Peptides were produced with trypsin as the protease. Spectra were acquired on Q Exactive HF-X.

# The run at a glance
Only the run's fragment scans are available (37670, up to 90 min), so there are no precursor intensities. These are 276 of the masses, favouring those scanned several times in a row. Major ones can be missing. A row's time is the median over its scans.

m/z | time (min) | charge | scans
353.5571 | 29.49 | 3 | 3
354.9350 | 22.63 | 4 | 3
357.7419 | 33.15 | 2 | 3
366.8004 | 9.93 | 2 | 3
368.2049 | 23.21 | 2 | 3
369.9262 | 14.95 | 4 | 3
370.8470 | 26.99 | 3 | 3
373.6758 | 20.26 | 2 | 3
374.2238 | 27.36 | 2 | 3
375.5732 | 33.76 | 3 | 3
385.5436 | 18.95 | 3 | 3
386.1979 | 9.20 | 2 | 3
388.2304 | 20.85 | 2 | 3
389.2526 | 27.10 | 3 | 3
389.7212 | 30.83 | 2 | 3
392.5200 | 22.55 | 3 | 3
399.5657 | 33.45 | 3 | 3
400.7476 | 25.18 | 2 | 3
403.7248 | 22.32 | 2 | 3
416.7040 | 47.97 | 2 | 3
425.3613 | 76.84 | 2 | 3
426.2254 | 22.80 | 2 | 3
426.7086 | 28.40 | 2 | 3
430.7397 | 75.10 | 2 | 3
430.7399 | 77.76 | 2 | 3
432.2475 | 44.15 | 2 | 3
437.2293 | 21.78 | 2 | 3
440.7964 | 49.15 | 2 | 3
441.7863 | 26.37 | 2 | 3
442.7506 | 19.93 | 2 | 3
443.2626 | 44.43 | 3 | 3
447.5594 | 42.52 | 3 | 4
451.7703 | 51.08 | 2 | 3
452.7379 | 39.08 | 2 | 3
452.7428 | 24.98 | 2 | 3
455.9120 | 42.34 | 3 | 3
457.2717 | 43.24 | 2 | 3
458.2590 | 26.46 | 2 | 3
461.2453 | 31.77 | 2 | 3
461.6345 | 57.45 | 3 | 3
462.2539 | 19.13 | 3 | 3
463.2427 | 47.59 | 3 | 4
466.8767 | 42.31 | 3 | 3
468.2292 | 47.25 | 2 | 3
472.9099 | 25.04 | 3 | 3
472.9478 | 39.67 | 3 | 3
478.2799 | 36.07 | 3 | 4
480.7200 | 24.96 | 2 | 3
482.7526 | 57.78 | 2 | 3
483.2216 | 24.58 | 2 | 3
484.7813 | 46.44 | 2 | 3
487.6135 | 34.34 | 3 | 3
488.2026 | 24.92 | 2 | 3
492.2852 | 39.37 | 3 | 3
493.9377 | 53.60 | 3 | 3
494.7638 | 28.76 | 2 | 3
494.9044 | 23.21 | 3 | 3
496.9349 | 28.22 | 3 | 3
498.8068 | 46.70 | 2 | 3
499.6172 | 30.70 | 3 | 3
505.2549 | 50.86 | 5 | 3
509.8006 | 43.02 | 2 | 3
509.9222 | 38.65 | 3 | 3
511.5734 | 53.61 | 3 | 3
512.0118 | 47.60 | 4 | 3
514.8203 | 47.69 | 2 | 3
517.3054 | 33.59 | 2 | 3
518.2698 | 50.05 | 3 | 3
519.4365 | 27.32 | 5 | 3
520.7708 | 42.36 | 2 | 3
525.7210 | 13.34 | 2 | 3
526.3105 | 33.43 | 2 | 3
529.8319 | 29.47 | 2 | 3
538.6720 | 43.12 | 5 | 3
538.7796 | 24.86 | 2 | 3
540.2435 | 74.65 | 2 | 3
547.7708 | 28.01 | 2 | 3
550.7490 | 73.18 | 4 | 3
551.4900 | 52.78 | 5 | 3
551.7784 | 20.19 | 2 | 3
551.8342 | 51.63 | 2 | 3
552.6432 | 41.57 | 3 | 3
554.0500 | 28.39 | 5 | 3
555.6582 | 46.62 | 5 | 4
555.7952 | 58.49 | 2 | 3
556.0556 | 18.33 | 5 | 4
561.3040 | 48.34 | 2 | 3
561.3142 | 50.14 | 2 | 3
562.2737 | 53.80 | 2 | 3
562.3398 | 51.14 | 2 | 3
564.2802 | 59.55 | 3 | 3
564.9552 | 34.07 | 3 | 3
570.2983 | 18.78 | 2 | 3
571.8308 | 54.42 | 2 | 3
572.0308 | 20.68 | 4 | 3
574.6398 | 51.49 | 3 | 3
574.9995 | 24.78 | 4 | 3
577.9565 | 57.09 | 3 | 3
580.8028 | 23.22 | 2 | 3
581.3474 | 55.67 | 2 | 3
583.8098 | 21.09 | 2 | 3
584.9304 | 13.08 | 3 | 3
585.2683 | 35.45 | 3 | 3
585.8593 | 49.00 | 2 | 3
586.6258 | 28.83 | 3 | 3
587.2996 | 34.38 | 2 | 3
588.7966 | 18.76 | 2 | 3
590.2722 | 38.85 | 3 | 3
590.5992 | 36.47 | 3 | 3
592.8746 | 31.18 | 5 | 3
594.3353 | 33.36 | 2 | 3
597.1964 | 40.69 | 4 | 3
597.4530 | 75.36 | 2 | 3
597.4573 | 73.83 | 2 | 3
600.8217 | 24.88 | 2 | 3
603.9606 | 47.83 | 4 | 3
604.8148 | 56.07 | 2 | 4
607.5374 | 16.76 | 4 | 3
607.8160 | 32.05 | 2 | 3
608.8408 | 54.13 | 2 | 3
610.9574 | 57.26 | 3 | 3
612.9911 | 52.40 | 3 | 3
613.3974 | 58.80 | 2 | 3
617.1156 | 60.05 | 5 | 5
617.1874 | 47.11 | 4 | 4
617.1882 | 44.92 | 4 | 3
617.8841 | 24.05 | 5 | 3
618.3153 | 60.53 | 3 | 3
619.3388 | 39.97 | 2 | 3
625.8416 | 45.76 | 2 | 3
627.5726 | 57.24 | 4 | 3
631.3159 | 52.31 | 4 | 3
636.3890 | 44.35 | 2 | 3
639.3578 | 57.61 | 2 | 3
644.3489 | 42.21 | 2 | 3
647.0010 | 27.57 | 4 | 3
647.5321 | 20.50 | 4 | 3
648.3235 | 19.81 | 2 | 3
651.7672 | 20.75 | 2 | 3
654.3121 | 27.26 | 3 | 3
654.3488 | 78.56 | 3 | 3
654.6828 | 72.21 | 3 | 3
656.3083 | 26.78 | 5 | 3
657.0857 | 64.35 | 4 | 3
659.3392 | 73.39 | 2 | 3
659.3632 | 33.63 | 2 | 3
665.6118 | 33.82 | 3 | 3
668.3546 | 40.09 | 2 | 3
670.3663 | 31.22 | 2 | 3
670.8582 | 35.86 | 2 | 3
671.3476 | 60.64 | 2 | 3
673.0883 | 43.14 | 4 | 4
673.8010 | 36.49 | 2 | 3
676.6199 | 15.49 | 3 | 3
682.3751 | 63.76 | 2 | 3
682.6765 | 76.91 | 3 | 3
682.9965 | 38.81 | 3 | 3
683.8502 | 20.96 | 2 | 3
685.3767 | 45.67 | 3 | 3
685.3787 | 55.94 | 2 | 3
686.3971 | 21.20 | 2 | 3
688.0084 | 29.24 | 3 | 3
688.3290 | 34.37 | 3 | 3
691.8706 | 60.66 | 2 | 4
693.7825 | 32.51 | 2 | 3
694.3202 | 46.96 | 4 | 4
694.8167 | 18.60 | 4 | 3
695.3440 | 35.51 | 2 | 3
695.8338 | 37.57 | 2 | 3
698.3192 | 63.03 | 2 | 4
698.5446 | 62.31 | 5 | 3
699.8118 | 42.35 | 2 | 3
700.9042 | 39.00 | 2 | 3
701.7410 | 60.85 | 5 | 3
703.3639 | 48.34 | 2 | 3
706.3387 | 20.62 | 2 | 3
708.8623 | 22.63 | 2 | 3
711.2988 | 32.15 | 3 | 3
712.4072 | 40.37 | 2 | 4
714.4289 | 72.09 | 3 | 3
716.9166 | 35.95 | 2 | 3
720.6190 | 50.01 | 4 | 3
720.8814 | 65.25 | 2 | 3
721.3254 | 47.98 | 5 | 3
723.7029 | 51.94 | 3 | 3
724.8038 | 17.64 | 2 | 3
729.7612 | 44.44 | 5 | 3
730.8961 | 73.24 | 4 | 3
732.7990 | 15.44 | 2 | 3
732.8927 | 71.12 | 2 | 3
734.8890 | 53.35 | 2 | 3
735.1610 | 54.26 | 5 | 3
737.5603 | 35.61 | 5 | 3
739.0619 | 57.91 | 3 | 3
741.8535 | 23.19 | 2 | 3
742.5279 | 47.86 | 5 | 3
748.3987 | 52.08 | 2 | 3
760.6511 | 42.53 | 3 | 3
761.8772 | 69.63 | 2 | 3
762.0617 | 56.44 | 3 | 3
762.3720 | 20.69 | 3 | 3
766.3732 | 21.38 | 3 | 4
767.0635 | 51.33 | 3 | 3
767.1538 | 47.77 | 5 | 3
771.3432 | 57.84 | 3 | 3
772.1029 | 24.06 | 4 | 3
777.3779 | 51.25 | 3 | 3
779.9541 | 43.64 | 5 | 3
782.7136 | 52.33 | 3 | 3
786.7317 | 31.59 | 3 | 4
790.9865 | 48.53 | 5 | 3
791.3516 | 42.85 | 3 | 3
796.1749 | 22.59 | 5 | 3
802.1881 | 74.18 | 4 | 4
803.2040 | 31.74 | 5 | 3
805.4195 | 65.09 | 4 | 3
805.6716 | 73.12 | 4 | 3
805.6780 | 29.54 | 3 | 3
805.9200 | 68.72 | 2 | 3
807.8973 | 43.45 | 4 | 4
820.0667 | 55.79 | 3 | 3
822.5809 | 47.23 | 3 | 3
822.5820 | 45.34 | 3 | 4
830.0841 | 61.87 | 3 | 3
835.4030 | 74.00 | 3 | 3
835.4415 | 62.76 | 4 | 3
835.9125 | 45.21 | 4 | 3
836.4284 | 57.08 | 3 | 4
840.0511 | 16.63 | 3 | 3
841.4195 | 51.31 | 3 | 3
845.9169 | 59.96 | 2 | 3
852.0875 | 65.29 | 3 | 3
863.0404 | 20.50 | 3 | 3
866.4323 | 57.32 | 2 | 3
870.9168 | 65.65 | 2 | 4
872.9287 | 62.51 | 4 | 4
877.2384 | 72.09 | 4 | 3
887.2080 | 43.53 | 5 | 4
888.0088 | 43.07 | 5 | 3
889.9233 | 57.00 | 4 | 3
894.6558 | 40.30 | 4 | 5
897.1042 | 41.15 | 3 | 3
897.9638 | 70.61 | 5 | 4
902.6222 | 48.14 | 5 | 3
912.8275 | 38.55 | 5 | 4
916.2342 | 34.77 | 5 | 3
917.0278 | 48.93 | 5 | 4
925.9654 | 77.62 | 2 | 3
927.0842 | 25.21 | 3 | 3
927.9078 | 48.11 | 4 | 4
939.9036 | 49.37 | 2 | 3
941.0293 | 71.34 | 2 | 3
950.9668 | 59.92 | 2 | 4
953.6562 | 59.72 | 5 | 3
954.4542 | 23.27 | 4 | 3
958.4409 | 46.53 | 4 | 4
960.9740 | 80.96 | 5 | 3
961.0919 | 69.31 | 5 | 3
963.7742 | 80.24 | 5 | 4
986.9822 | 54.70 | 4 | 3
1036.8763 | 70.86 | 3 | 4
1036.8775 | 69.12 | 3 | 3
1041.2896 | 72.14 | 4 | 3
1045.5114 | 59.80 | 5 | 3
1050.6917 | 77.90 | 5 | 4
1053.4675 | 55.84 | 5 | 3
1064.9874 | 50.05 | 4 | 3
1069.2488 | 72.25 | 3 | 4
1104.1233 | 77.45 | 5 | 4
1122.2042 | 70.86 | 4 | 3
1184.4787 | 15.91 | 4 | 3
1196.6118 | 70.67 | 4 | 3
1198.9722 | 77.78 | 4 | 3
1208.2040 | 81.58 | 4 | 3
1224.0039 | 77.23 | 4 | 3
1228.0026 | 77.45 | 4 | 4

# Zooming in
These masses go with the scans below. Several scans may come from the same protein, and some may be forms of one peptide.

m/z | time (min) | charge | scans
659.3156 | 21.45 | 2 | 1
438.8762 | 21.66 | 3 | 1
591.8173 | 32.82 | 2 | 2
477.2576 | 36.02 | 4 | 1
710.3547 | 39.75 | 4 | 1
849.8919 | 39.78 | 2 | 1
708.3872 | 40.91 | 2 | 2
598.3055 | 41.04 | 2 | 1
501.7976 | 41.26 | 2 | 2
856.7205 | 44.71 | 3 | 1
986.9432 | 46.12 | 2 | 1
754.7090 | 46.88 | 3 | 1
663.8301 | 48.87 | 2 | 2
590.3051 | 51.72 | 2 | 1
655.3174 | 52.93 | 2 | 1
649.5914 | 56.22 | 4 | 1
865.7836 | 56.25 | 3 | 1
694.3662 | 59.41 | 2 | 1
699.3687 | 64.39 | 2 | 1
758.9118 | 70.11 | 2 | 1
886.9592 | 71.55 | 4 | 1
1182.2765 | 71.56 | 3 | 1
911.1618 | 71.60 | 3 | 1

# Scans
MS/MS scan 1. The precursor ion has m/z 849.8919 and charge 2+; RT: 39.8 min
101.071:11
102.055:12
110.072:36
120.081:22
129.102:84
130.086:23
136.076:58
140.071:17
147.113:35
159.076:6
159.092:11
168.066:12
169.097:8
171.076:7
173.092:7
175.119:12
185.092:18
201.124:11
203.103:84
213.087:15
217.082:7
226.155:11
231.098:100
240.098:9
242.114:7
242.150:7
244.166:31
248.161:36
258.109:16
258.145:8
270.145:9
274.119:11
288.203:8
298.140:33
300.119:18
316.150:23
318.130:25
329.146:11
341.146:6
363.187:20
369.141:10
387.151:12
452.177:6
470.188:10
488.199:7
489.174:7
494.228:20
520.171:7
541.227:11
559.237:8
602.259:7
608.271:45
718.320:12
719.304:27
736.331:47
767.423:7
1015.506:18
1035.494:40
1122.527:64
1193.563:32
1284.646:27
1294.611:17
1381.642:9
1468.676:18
Best hit: TESSTASWIQNMDTK (90%)
Assignments:
mz,ion
147.11,y1+
248.16,y2+
363.19,y3+
494.23,y4+
608.27,y5+
736.33,y6+
1035.49,y8+
1122.53,y9+
1193.56,y10+
1294.61,y11+
1381.64,y12+
1468.68,y13+
231.10,b2+
318.13,b3+
129.10,y1-H2O+
130.09,y1-NH3+
718.32,y6-H2O+
719.30,y6-NH3+
213.09,b2-H2O+
300.12,b3-H2O+
387.15,b4-H2O+
488.20,b5-H2O+
559.24,b6-H2O+
203.10,a2+
159.08,internal AS
173.09,internal TA
217.08,internal ES
242.15,internal IQ
274.12,internal SW
489.17,internal QNMD
101.07,imm Q
102.06,imm E
159.09,imm W

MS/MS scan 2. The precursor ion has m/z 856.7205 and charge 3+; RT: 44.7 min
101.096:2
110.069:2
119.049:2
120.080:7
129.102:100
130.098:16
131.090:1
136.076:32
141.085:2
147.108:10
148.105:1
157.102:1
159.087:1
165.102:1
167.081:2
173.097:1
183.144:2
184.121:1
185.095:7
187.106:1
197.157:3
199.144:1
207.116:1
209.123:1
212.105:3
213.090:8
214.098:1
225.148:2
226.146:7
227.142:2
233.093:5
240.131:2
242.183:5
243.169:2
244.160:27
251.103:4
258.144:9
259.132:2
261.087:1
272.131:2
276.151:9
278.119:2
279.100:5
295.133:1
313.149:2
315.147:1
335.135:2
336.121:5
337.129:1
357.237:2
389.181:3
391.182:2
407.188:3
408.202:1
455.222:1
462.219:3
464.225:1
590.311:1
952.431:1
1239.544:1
Best hit: GTAGDALIEGSVEEGTEYTSHTGMR (60%); else another sequence or form (40%)
Assignments:
mz,ion
464.23,y4+
952.43,y8+
1239.54,y11+
212.11,b3-H2O+
110.07,imm H
136.08,imm Y

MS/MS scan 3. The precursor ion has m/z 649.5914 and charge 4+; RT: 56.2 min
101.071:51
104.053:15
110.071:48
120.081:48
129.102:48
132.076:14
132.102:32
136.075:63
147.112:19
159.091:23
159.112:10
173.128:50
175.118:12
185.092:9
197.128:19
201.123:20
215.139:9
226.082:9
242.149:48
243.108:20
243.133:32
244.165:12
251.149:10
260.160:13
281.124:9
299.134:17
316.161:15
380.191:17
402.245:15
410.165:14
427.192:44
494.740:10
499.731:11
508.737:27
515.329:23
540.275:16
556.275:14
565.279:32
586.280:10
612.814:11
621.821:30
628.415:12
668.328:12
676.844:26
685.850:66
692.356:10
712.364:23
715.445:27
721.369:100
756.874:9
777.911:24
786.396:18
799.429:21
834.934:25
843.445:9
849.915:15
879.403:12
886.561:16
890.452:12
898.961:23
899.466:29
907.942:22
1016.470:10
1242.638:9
Best hit: EIHHSFQHLLQALNQPSNQLQL (99%)
Assignments:
mz,ion
132.10,y1+
260.16,y2+
799.43,y7+
243.13,b2+
380.19,b3+
879.40,b7+
1016.47,b8+
508.74,b8++
565.28,b9++
1242.64,b10+
621.82,b10++
685.85,b11++
721.37,b12++
777.91,b13++
834.93,b14++
898.96,b15++
242.15,y2-H2O+
499.73,b8-H2O++
556.28,b9-H2O++
612.81,b10-H2O++
676.84,b11-H2O++
712.36,b12-H2O++
890.45,b15-NH3++
215.14,a2+
185.09,internal PS
243.11,internal NQ
251.15,internal IH
281.12,internal PSN-H2O
299.13,internal PSN
427.19,internal NQPS
540.28,internal PSNQL
101.07,imm Q
110.07,imm H
120.08,imm F
899.47,b15++ 13C

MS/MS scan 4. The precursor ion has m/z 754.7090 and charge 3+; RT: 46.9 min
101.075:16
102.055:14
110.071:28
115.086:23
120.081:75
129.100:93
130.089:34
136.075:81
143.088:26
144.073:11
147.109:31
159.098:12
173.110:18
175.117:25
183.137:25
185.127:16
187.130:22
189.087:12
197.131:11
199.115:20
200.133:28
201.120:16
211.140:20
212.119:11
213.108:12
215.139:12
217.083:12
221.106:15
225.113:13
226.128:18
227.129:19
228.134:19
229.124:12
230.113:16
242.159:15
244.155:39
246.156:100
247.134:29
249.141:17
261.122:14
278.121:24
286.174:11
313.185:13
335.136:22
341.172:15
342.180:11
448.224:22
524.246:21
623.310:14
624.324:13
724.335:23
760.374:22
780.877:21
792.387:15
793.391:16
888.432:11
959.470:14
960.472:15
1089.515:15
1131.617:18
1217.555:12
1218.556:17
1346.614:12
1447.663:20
Best hit: AALGYNILTQEEAQHVYDAR (90%)
Assignments:
mz,ion
175.12,y1+
246.16,y2+
524.25,y4+
623.31,y5+
760.37,y6+
888.43,y7+
959.47,y8+
1217.56,y10+
313.19,b4+
115.09,a2+
335.14,internal GYN
102.06,imm E
110.07,imm H
136.08,imm Y
960.47,y8+ 13C
1218.56,y10+ 13C

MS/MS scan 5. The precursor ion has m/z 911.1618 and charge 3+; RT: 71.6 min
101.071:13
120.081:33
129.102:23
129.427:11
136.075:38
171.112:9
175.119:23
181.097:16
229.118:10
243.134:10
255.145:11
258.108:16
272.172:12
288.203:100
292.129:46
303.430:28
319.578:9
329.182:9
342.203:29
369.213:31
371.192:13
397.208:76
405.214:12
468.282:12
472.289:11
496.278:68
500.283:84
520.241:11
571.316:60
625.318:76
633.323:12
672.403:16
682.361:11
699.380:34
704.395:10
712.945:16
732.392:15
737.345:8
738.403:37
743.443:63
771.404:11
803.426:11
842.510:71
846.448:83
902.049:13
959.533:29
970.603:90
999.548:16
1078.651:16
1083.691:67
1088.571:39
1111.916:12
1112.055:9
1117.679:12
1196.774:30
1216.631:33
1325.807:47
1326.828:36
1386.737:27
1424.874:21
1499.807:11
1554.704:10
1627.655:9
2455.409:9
Best hit: YQLDLVATLSQLGLQELFQAPDLR (99%)
Assignments:
mz,ion
175.12,y1+
288.20,y2+
500.28,y4+
571.32,y5+
699.38,y6+
846.45,y7+
959.53,y8+
1088.57,y9+
1216.63,y10+
1386.74,y12+
1499.81,y13+
292.13,b2+
405.21,b3+
520.24,b4+
633.32,b5+
732.39,b6+
803.43,b7+
999.55,b9-H2O+
704.40,a6+
329.18,internal LSQ
342.20,internal LDL
371.19,internal LQE
397.21,internal APDL
101.07,imm Q
120.08,imm F
136.08,imm Y

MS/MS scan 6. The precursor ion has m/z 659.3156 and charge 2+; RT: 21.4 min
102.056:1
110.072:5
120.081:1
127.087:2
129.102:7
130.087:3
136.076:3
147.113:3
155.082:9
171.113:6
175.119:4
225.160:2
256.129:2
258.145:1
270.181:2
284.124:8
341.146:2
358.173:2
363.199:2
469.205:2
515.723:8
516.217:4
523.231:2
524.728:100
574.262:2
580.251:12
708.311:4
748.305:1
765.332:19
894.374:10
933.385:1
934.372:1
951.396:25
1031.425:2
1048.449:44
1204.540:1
Best hit: LGVPGEGQGC[+57.0215]TSR (99%)
Assignments:
mz,ion
175.12,y1+
363.20,y3+
523.23,y4+
580.25,y5+
708.31,y6+
765.33,y7+
894.37,y8+
951.40,y9+
1048.45,y10+
524.73,y10++
574.26,y11++
1204.54,y12+
171.11,b2+
270.18,b3+
748.31,y7-NH3+
933.39,y9-H2O+
934.37,y9-NH3+
1031.43,y10-NH3+
515.72,y10-H2O++
516.22,y10-NH3++
127.09,internal PG-CO
155.08,internal PG
284.12,internal PGE
341.15,internal PGEG
469.21,internal PGEGQ
102.06,imm E

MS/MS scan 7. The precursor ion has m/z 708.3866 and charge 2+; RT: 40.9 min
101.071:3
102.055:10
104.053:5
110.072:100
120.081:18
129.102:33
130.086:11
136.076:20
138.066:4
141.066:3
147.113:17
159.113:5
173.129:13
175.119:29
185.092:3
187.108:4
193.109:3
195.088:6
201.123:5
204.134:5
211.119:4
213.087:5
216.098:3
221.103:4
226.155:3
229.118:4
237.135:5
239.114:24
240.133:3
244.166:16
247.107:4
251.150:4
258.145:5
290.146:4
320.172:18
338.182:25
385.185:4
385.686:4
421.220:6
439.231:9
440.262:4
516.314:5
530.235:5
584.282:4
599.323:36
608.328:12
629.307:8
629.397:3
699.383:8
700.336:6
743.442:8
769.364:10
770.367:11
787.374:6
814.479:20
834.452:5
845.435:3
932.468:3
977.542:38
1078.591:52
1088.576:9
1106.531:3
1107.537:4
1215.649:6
Best hit: SLHTYANILLDR (99%)
Assignments:
mz,ion
175.12,y1+
290.15,y2+
516.31,y4+
629.40,y5+
743.44,y6+
814.48,y7+
977.54,y8+
1078.59,y9+
1215.65,y10+
608.33,y10++
201.12,b2+
338.18,b3+
439.23,b4+
787.37,b7+
599.32,y10-H2O++
320.17,b3-H2O+
421.22,b4-H2O+
584.28,b5-H2O+
769.36,b7-H2O+
385.19,b7-H2O++
173.13,a2+
699.38,precursor-H2O++
211.12,internal HT-CO
221.10,internal HT-H2O
229.12,internal LD
239.11,internal HT
251.15,internal LH
110.07,imm H
136.08,imm Y

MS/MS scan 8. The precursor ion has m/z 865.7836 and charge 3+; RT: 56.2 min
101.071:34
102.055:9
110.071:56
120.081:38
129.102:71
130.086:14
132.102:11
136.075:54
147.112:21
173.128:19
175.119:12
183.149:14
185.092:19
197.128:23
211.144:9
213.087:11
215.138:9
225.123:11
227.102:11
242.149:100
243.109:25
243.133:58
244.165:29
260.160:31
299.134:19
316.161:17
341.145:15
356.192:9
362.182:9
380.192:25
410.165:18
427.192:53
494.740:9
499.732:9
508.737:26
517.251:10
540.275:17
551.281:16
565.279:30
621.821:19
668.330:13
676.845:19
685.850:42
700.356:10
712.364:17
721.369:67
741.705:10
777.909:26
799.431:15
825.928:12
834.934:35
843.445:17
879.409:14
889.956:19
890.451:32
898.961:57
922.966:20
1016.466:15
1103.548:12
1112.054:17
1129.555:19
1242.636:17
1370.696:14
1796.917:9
Same neutral mass as scan 3, in a different charge state and at about the same time. Recurring here: scan 3's b11++, b12++, b13++, b14++, b15++, y1+, y2+ and y7+.
Best hit: EIHHSFQHLLQALNQPSNQLQL (99%)
Assignments:
mz,ion
132.10,y1+
260.16,y2+
799.43,y7+
243.13,b2+
380.19,b3+
517.25,b4+
879.41,b7+
1016.47,b8+
508.74,b8++
1129.56,b9+
565.28,b9++
1242.64,b10+
621.82,b10++
1370.70,b11+
685.85,b11++
721.37,b12++
777.91,b13++
834.93,b14++
1796.92,b15+
898.96,b15++
1112.05,b19++
242.15,y2-H2O+
225.12,b2-H2O+
362.18,b3-H2O+
499.73,b8-H2O++
676.85,b11-H2O++
712.36,b12-H2O++
825.93,b14-H2O++
889.96,b15-H2O++
890.45,b15-NH3++
1103.55,b19-NH3++
102.06,a1+
215.14,a2+
185.09,internal PS
243.11,internal NQ
299.13,internal PSN
356.19,internal LNQ
427.19,internal NQPS
540.28,internal PSNQL
668.33,internal PSNQLQ
101.07,imm Q
110.07,imm H
120.08,imm F

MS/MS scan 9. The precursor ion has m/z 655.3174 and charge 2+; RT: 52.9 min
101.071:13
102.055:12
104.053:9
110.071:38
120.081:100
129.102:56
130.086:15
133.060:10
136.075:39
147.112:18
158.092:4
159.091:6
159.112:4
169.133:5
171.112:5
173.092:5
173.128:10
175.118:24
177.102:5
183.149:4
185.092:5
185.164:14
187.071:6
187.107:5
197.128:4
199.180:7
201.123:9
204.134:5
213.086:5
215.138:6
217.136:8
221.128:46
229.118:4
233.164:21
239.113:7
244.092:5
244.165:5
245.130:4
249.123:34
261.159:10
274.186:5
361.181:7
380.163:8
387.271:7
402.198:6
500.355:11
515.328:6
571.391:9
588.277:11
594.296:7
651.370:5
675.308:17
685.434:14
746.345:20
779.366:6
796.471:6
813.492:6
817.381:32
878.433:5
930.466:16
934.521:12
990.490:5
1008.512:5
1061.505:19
Best hit: TFMLAASWN[-17.0265]GTK (70%); else another sequence or form (30%)
Assignments:
mz,ion
147.11,y1+
402.20,y4+
588.28,y5+
675.31,y6+
746.35,y7+
817.38,y8+
930.47,y9+
1061.51,y10+
249.12,b2+
380.16,b3+
129.10,y1-H2O+
130.09,y1-NH3+
221.13,a2+
217.14,internal ML-CO
245.13,internal ML
104.05,imm M
120.08,imm F
159.09,imm W

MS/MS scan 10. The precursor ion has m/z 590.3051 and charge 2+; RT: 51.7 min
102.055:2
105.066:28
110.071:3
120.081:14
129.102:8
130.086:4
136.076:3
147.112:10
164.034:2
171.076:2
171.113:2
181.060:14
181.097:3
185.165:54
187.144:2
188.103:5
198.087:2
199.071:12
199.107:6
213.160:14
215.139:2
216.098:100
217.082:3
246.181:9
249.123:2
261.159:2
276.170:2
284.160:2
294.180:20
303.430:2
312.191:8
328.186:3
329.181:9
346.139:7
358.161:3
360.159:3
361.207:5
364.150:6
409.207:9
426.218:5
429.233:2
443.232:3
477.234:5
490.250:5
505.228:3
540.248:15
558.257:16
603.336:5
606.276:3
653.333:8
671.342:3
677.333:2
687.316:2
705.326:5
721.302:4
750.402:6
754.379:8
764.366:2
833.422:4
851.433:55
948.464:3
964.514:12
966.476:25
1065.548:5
Best hit: SQLPTIMDFK (99%)
Assignments:
mz,ion
147.11,y1+
294.18,y2+
409.21,y3+
540.25,y4+
653.33,y5+
754.38,y6+
851.43,y7+
426.22,y7++
964.51,y8+
216.10,b2+
329.18,b3+
129.10,y1-H2O+
130.09,y1-NH3+
276.17,y2-H2O+
833.42,y7-H2O+
198.09,b2-H2O+
199.07,b2-NH3+
188.10,a2+
171.11,internal PT-CO
181.10,internal PT-H2O
187.14,internal TI-CO
199.11,internal PT
215.14,internal TI
312.19,internal LPT
360.16,internal IMD
443.23,internal PTIM
558.26,internal PTIMD
705.33,internal PTIMDF
120.08,imm F
Probably mixed in: LVDTFLEDVK, 2+, precursor 589.82. Ions: b2+ 213.16, y2+ 246.18, b3+ 328.19, y3+ 361.21, b4+ 429.23, y4+ 490.25, y5+ 603.34, y6+ 750.40, y8+ 966.48, y9+ 1065.55

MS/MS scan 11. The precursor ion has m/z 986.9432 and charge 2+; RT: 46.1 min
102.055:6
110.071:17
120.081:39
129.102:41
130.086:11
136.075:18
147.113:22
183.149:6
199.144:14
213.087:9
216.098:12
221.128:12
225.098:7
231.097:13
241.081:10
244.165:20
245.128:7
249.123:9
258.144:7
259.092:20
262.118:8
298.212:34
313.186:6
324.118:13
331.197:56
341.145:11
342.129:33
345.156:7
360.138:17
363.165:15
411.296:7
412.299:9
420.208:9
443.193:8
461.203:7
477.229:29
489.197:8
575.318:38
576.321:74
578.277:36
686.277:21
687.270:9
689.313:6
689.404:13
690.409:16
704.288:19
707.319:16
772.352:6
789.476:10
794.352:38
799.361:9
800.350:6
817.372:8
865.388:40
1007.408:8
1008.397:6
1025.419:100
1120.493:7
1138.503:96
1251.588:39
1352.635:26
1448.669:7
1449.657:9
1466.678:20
Best hit: EETFNTLLC[+57.0215]ASETGGSEK (99%)
Assignments:
mz,ion
147.11,y1+
420.21,y4+
477.23,y5+
578.28,y6+
707.32,y7+
794.35,y8+
865.39,y9+
1025.42,y10+
1138.50,y11+
1251.59,y12+
1352.64,y13+
1466.68,y14+
259.09,b2+
360.14,b3+
129.10,y1-H2O+
130.09,y1-NH3+
258.14,y2-H2O+
689.31,y7-H2O+
1007.41,y10-H2O+
1008.40,y10-NH3+
1120.49,y11-H2O+
1448.67,y14-H2O+
1449.66,y14-NH3+
241.08,b2-H2O+
342.13,b3-H2O+
489.20,b4-H2O+
704.29,b6-H2O+
817.37,b7-H2O+
102.06,a1+
231.10,a2+
216.10,internal NT
221.13,internal TF-CO
249.12,internal TF
262.12,internal FN
345.16,internal LC[+57.0215]A
363.17,internal TFN
120.08,imm F

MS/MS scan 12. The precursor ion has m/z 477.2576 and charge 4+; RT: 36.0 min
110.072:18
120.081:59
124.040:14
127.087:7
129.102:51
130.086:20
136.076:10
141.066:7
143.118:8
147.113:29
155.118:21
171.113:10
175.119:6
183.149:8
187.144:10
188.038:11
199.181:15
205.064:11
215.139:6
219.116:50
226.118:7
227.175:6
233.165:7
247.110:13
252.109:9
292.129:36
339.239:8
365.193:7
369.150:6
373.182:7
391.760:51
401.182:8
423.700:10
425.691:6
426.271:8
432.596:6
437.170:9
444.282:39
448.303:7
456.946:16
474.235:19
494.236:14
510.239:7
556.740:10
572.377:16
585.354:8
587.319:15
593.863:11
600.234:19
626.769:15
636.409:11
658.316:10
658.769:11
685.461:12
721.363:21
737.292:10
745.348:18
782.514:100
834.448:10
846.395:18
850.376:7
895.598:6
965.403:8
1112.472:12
Best hit: NHLELGGLILTSGEHTSK (99%)
Assignments:
mz,ion
147.11,y1+
658.32,y6+
745.35,y7+
373.18,y7++
846.40,y8+
423.70,y8++
252.11,b2+
365.19,b3+
494.24,b4+
721.36,b7+
834.45,b8+
129.10,y1-H2O+
130.09,y1-NH3+
110.07,imm H

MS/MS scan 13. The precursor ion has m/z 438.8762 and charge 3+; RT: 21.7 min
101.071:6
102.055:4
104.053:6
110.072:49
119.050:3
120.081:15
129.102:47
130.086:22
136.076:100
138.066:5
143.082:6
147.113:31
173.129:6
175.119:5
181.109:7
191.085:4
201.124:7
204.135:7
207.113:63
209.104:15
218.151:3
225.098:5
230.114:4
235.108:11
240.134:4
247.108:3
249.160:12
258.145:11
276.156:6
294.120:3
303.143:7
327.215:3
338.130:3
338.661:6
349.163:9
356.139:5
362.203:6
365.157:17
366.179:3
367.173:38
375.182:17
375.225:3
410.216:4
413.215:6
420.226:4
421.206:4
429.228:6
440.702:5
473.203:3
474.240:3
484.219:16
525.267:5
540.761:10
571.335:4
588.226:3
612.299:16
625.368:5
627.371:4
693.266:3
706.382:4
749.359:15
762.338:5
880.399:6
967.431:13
Best hit: AYISMHSYSQK (99%)
Assignments:
mz,ion
147.11,y1+
362.20,y3+
525.27,y4+
612.30,y5+
749.36,y6+
375.18,y6++
880.40,y7+
440.70,y7++
967.43,y8+
484.22,y8++
540.76,y9++
235.11,b2+
129.10,y1-H2O+
130.09,y1-NH3+
258.15,y2-NH3+
366.18,y6-H2O++
207.11,a2+
173.13,internal IS-CO
201.12,internal IS
225.10,internal HS
338.13,internal SMH-H2O
356.14,internal SMH
101.07,imm Q
104.05,imm M
110.07,imm H
136.08,imm Y

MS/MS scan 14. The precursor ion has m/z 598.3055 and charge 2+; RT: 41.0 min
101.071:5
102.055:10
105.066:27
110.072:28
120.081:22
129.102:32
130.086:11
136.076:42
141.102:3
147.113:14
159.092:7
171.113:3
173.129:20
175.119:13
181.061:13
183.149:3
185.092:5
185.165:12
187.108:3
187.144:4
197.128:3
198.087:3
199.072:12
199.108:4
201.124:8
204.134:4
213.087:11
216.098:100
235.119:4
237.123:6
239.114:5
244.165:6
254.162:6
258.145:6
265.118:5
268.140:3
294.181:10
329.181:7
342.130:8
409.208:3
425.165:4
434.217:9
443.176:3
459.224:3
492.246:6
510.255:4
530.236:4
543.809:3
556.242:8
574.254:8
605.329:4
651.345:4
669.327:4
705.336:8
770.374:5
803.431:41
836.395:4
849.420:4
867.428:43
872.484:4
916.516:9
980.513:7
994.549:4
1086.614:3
Against scan 10, the neutral mass is about 16.00 Da heavier. Shared peaks include that scan's b2+, b3+, y1+, y2+ and y3+. Moved by the same mass, divided by the ion's charge: scan 10's y4+ to 556.24, y5+ to 669.33, y6+ to 770.37, y7+ to 867.43, y7++ to 434.22.
Best hit: SQLPTIM[+15.9949]DFK (99%)
Assignments:
mz,ion
147.11,y1+
294.18,y2+
409.21,y3+
556.24,y4+
669.33,y5+
770.37,y6+
867.43,y7+
434.22,y7++
980.51,y8+
216.10,b2+
329.18,b3+
129.10,y1-H2O+
130.09,y1-NH3+
492.25,y4-CH4SO+
605.33,y5-CH4SO+
803.43,y7-CH4SO+
849.42,y7-H2O+
916.52,y8-CH4SO+
198.09,b2-H2O+
199.07,b2-NH3+
510.26,b5-NH3+
459.22,internal PTIM[+15.9949]
574.25,internal PTIM[+15.9949]D
101.07,imm Q
120.08,imm F

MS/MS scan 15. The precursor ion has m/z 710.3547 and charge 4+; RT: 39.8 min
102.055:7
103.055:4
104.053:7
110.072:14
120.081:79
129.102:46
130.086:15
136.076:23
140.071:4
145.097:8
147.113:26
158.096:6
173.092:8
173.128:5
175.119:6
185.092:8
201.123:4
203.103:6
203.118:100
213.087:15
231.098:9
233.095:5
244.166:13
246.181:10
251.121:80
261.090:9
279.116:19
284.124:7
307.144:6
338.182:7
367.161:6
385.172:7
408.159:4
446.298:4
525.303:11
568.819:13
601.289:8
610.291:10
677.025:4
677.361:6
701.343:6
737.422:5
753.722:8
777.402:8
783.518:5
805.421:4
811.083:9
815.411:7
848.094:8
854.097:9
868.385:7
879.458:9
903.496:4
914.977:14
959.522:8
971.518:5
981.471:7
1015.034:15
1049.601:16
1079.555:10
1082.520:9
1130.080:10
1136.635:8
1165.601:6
Best hit: FMETATESLAKYNSESPSKQYSLVK (99%)
Assignments:
mz,ion
147.11,y1+
246.18,y2+
446.30,y4+
737.42,y6+
1049.60,y9+
525.30,y9++
1136.64,y10+
568.82,y10++
815.41,y14++
879.46,y15++
914.98,y16++
971.52,y17++
1015.03,y18++
677.03,y18+++
1079.56,y19++
1130.08,y20++
753.72,y20+++
1165.60,y21++
777.40,y21+++
811.08,y22+++
854.10,y23+++
279.12,b2+
408.16,b3+
129.10,y1-H2O+
130.09,y1-NH3+
251.12,a2+
145.10,internal TA-CO
173.09,internal TA
185.09,internal SP
203.10,internal ET-CO
213.09,internal ET-H2O
231.10,internal ET
233.10,internal ME-CO
261.09,internal ME
102.06,imm E
104.05,imm M
120.08,imm F
136.08,imm Y
677.36,y18+++ 13C
Probably mixed in: SLHTLFGDELC[+57.0215]K, 2+, precursor 710.35. Ions: b2+ 201.12, y2+ 307.14, b3+ 338.18, y7+ 868.39, y8+ 981.47, y9+ 1082.52

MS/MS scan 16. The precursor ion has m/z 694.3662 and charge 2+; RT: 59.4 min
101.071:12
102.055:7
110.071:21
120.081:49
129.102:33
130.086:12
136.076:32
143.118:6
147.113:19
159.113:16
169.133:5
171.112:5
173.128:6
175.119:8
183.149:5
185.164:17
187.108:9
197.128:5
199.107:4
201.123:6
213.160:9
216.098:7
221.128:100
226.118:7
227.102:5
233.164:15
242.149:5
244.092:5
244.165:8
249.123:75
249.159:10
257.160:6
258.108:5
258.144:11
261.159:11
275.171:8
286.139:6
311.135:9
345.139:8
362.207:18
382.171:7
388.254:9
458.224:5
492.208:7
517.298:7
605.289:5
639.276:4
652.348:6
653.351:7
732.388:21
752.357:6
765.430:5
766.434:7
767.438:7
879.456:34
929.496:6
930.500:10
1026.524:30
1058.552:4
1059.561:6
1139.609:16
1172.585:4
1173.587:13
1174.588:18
Best hit: TFLFFSQEIQK (99%)
Assignments:
mz,ion
147.11,y1+
275.17,y2+
388.25,y3+
517.30,y4+
732.39,y6+
879.46,y7+
1026.52,y8+
1139.61,y9+
249.12,b2+
362.21,b3+
129.10,y1-H2O+
130.09,y1-NH3+
257.16,y2-H2O+
258.14,y2-NH3+
221.13,a2+
216.10,internal SQ
233.16,internal FL-CO
242.15,internal IQ
258.11,internal QE
261.16,internal FL
345.14,internal SQE
458.22,internal SQEI
492.21,internal FSQE
101.07,imm Q
102.06,imm E
120.08,imm F

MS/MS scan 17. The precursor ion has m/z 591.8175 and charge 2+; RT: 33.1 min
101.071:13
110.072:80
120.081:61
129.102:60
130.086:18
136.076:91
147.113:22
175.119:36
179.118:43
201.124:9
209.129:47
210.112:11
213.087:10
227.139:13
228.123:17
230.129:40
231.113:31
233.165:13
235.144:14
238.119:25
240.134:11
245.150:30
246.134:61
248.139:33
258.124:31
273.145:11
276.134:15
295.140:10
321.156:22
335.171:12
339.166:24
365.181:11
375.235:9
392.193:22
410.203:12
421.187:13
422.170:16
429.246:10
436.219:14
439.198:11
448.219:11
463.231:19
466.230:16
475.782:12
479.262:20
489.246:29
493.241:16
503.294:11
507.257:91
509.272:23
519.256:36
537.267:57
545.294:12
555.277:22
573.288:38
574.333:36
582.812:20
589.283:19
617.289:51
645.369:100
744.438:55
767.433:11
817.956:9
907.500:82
Best hit: QFYVAAQSIR (99%)
Assignments:
mz,ion
175.12,y1+
375.24,y3+
503.29,y4+
574.33,y5+
645.37,y6+
744.44,y7+
907.50,y8+
276.13,b2+
439.20,b3+
258.12,b2-H2O+
421.19,b3-H2O+
422.17,b3-NH3+
101.07,a1+
248.14,a2+
582.81,precursor-H2O++
120.08,imm F
136.08,imm Y

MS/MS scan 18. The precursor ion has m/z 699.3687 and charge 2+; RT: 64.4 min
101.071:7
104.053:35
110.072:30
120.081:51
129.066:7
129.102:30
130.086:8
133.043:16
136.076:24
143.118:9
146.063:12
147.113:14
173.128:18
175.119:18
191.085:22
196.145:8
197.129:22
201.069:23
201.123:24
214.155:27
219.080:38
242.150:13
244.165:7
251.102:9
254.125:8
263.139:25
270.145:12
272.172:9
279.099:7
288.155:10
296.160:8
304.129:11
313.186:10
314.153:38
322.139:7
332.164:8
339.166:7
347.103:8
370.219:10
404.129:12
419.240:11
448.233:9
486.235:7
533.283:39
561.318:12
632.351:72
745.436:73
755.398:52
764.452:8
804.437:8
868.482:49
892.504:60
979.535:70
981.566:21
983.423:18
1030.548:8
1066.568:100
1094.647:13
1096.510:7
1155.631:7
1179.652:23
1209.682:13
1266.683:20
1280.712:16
Best hit: MSLSSFIVNRPF (99%)
Assignments:
mz,ion
263.14,y2+
419.24,y3+
533.28,y4+
632.35,y5+
745.44,y6+
892.50,y7+
979.54,y8+
1066.57,y9+
1179.65,y10+
1266.68,y11+
219.08,b2+
332.16,b3+
201.07,b2-H2O+
314.15,b3-H2O+
191.09,a2+
173.13,internal SL-CO
201.12,internal SL
270.15,internal SLS-H2O
288.16,internal SLS
304.13,internal SSF-H2O
322.14,internal SSF
370.22,internal VNR
104.05,imm M
120.08,imm F

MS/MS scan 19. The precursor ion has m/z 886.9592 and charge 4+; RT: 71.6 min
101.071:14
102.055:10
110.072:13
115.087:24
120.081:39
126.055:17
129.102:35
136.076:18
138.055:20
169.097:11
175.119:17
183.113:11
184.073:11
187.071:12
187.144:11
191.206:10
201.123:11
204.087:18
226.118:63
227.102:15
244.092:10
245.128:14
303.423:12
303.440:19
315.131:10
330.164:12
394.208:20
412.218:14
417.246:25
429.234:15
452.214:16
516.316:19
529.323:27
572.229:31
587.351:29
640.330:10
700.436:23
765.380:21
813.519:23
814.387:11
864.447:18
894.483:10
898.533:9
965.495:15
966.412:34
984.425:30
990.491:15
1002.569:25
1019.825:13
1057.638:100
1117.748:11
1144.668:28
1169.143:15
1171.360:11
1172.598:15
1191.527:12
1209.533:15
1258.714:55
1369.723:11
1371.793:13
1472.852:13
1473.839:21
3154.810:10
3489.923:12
Best hit: ADGEQAPESVPQPAGPEALEVTLNSPFLLAVLER (90%)
Assignments:
mz,ion
175.12,y1+
417.25,y3+
516.32,y4+
587.35,y5+
700.44,y6+
813.52,y7+
1057.64,y9+
529.32,y9++
1144.67,y10+
1258.71,y11+
1371.79,y12+
1472.85,y13+
187.07,b2+
244.09,b3+
572.23,b6+
984.43,b10+
1209.53,b12+
966.41,b10-H2O+
1191.53,b12-H2O+
169.10,internal AP
183.11,internal VT-H2O
201.12,internal VT
226.12,internal PQ
227.10,internal PE
245.13,internal PF
315.13,internal GEQ
330.16,internal EVT
394.21,internal PQPA
412.22,internal SVPQ
452.21,internal PAGPE
101.07,imm Q
102.06,imm E
120.08,imm F

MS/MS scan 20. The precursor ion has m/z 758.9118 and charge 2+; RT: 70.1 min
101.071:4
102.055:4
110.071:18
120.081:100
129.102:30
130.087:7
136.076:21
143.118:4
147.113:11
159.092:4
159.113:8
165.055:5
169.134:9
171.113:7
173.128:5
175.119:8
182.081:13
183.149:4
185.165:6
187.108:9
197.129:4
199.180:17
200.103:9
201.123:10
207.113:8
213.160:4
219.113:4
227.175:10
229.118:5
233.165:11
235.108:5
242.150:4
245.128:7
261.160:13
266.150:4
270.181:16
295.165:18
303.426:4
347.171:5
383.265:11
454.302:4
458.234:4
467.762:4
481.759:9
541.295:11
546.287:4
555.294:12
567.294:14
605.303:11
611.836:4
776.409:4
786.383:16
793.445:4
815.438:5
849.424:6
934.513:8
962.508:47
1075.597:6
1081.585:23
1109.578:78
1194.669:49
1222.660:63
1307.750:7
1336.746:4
Best hit: FSVDRPFLFLIY (99%)
Assignments:
mz,ion
182.08,y1+
295.17,y2+
235.11,b2+
605.30,b5+
849.42,b7+
962.51,b8+
481.76,b8++
1109.58,b9+
555.29,b9++
1222.66,b10+
611.84,b10++
546.29,b9-H2O++
207.11,a2+
934.51,a8+
1081.59,a9+
1194.67,a10+
159.11,internal SV-CO
187.11,internal SV
199.18,internal LI-CO
227.18,internal LI
233.17,internal FL-CO
245.13,internal PF
261.16,internal FL
458.23,internal SVDR
120.08,imm F
136.08,imm Y

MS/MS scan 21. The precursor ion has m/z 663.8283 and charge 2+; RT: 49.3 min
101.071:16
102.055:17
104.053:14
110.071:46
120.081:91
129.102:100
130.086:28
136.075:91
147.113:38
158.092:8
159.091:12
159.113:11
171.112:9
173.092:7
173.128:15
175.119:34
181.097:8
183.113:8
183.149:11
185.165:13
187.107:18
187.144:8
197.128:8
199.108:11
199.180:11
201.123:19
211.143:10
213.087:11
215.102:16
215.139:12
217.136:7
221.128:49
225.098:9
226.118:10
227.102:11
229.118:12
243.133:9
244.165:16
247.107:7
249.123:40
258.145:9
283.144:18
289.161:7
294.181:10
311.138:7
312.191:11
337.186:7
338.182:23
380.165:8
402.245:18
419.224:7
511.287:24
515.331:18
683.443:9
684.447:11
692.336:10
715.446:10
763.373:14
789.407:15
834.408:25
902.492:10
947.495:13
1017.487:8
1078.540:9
Best hit: TFMLAASWNGTK (99%)
Assignments:
mz,ion
147.11,y1+
419.22,y4+
692.34,y6+
763.37,y7+
834.41,y8+
947.50,y9+
1078.54,y10+
249.12,b2+
380.17,b3+
129.10,y1-H2O+
130.09,y1-NH3+
221.13,a2+
104.05,imm M
120.08,imm F
159.09,imm W

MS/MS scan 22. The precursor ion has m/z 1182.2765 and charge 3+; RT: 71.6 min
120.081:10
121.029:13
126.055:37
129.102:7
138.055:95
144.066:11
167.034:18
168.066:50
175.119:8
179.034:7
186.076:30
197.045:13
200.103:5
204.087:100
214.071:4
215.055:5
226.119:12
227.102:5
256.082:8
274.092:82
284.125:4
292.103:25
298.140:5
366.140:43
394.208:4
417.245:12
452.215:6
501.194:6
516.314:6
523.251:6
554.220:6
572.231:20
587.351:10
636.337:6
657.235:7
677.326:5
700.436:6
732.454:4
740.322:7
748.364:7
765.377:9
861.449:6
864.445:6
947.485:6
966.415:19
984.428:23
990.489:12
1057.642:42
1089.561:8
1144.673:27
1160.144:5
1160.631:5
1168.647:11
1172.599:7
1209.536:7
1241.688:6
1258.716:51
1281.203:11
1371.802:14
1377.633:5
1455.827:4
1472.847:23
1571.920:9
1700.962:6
Same neutral mass as scan 19, in a different charge state and at about the same time. Recurring here: scan 19's y4+, y5+, y6+, y9+, y10+, y11+, y12+ and y13+.
Best hit: ADGEQAPESVPQPAGPEALEVTLNSPFLLAVLER (99%)
Assignments:
mz,ion
175.12,y1+
417.25,y3+
516.31,y4+
587.35,y5+
700.44,y6+
1057.64,y9+
1144.67,y10+
1258.72,y11+
1371.80,y12+
1472.85,y13+
1571.92,y14+
1700.96,y15+
1168.65,y22++
1281.20,y24++
501.19,b5+
572.23,b6+
984.43,b10+
1209.54,b12+
1377.63,b14+
1241.69,y11-NH3+
1455.83,y13-NH3+
1160.14,y22-NH3++
554.22,b6-H2O+
966.42,b10-H2O+
226.12,internal PAG
284.13,internal GPE
298.14,internal APE
394.21,internal PQPA
452.22,internal PAGPE
523.25,internal PAGPEA
120.08,imm F

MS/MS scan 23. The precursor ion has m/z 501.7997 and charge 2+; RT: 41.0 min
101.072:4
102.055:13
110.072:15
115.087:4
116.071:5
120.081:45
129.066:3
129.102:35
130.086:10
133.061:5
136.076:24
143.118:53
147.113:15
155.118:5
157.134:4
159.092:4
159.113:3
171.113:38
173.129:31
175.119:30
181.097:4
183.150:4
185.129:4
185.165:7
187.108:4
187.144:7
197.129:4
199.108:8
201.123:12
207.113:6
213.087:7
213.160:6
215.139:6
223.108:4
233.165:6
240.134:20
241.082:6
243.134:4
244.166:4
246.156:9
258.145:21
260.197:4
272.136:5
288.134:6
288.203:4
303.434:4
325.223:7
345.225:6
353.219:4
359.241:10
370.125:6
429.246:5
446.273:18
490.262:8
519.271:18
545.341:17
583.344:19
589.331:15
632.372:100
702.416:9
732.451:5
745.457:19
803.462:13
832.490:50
Best hit: GLSISVTGIR (99%)
Assignments:
mz,ion
175.12,y1+
288.20,y2+
345.23,y3+
446.27,y4+
545.34,y5+
632.37,y6+
745.46,y7+
832.49,y8+
171.11,b2+
258.15,b3+
429.25,y4-NH3+
240.13,b3-H2O+
353.22,b4-H2O+
143.12,a2+
159.11,internal SV-CO
173.13,internal LS-CO
187.11,internal SV
201.12,internal LS

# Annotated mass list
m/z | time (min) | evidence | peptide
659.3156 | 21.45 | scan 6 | LGVPGEGQGC[+57.0215]TSR
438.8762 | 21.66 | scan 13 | AYISMHSYSQK
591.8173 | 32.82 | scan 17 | QFYVAAQSIR
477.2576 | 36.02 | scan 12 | NHLELGGLILTSGEHTSK
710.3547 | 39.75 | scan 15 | FMETATESLAKYNSESPSKQYSLVK
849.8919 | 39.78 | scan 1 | TESSTASWIQNMDTK
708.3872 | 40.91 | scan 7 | SLHTYANILLDR
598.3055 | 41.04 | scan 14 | SQLPTIM[+15.9949]DFK
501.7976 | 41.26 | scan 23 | GLSISVTGIR
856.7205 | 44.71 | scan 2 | GTAGDALIEGSVEEGTEYTSHTGMR (uncertain)
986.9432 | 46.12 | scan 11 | EETFNTLLC[+57.0215]ASETGGSEK
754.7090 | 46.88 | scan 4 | AALGYNILTQEEAQHVYDAR
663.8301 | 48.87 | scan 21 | TFMLAASWNGTK
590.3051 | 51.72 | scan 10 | SQLPTIMDFK
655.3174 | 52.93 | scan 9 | TFMLAASWN[-17.0265]GTK (uncertain)
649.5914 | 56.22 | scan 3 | EIHHSFQHLLQALNQPSNQLQL
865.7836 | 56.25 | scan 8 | EIHHSFQHLLQALNQPSNQLQL
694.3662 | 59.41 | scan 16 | TFLFFSQEIQK
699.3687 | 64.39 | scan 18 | MSLSSFIVNRPF
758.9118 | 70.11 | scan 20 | FSVDRPFLFLIY
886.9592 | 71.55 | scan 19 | ADGEQAPESVPQPAGPEALEVTLNSPFLLAVLER
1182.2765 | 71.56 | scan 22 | ADGEQAPESVPQPAGPEALEVTLNSPFLLAVLER
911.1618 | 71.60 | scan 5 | YQLDLVATLSQLGLQELFQAPDLR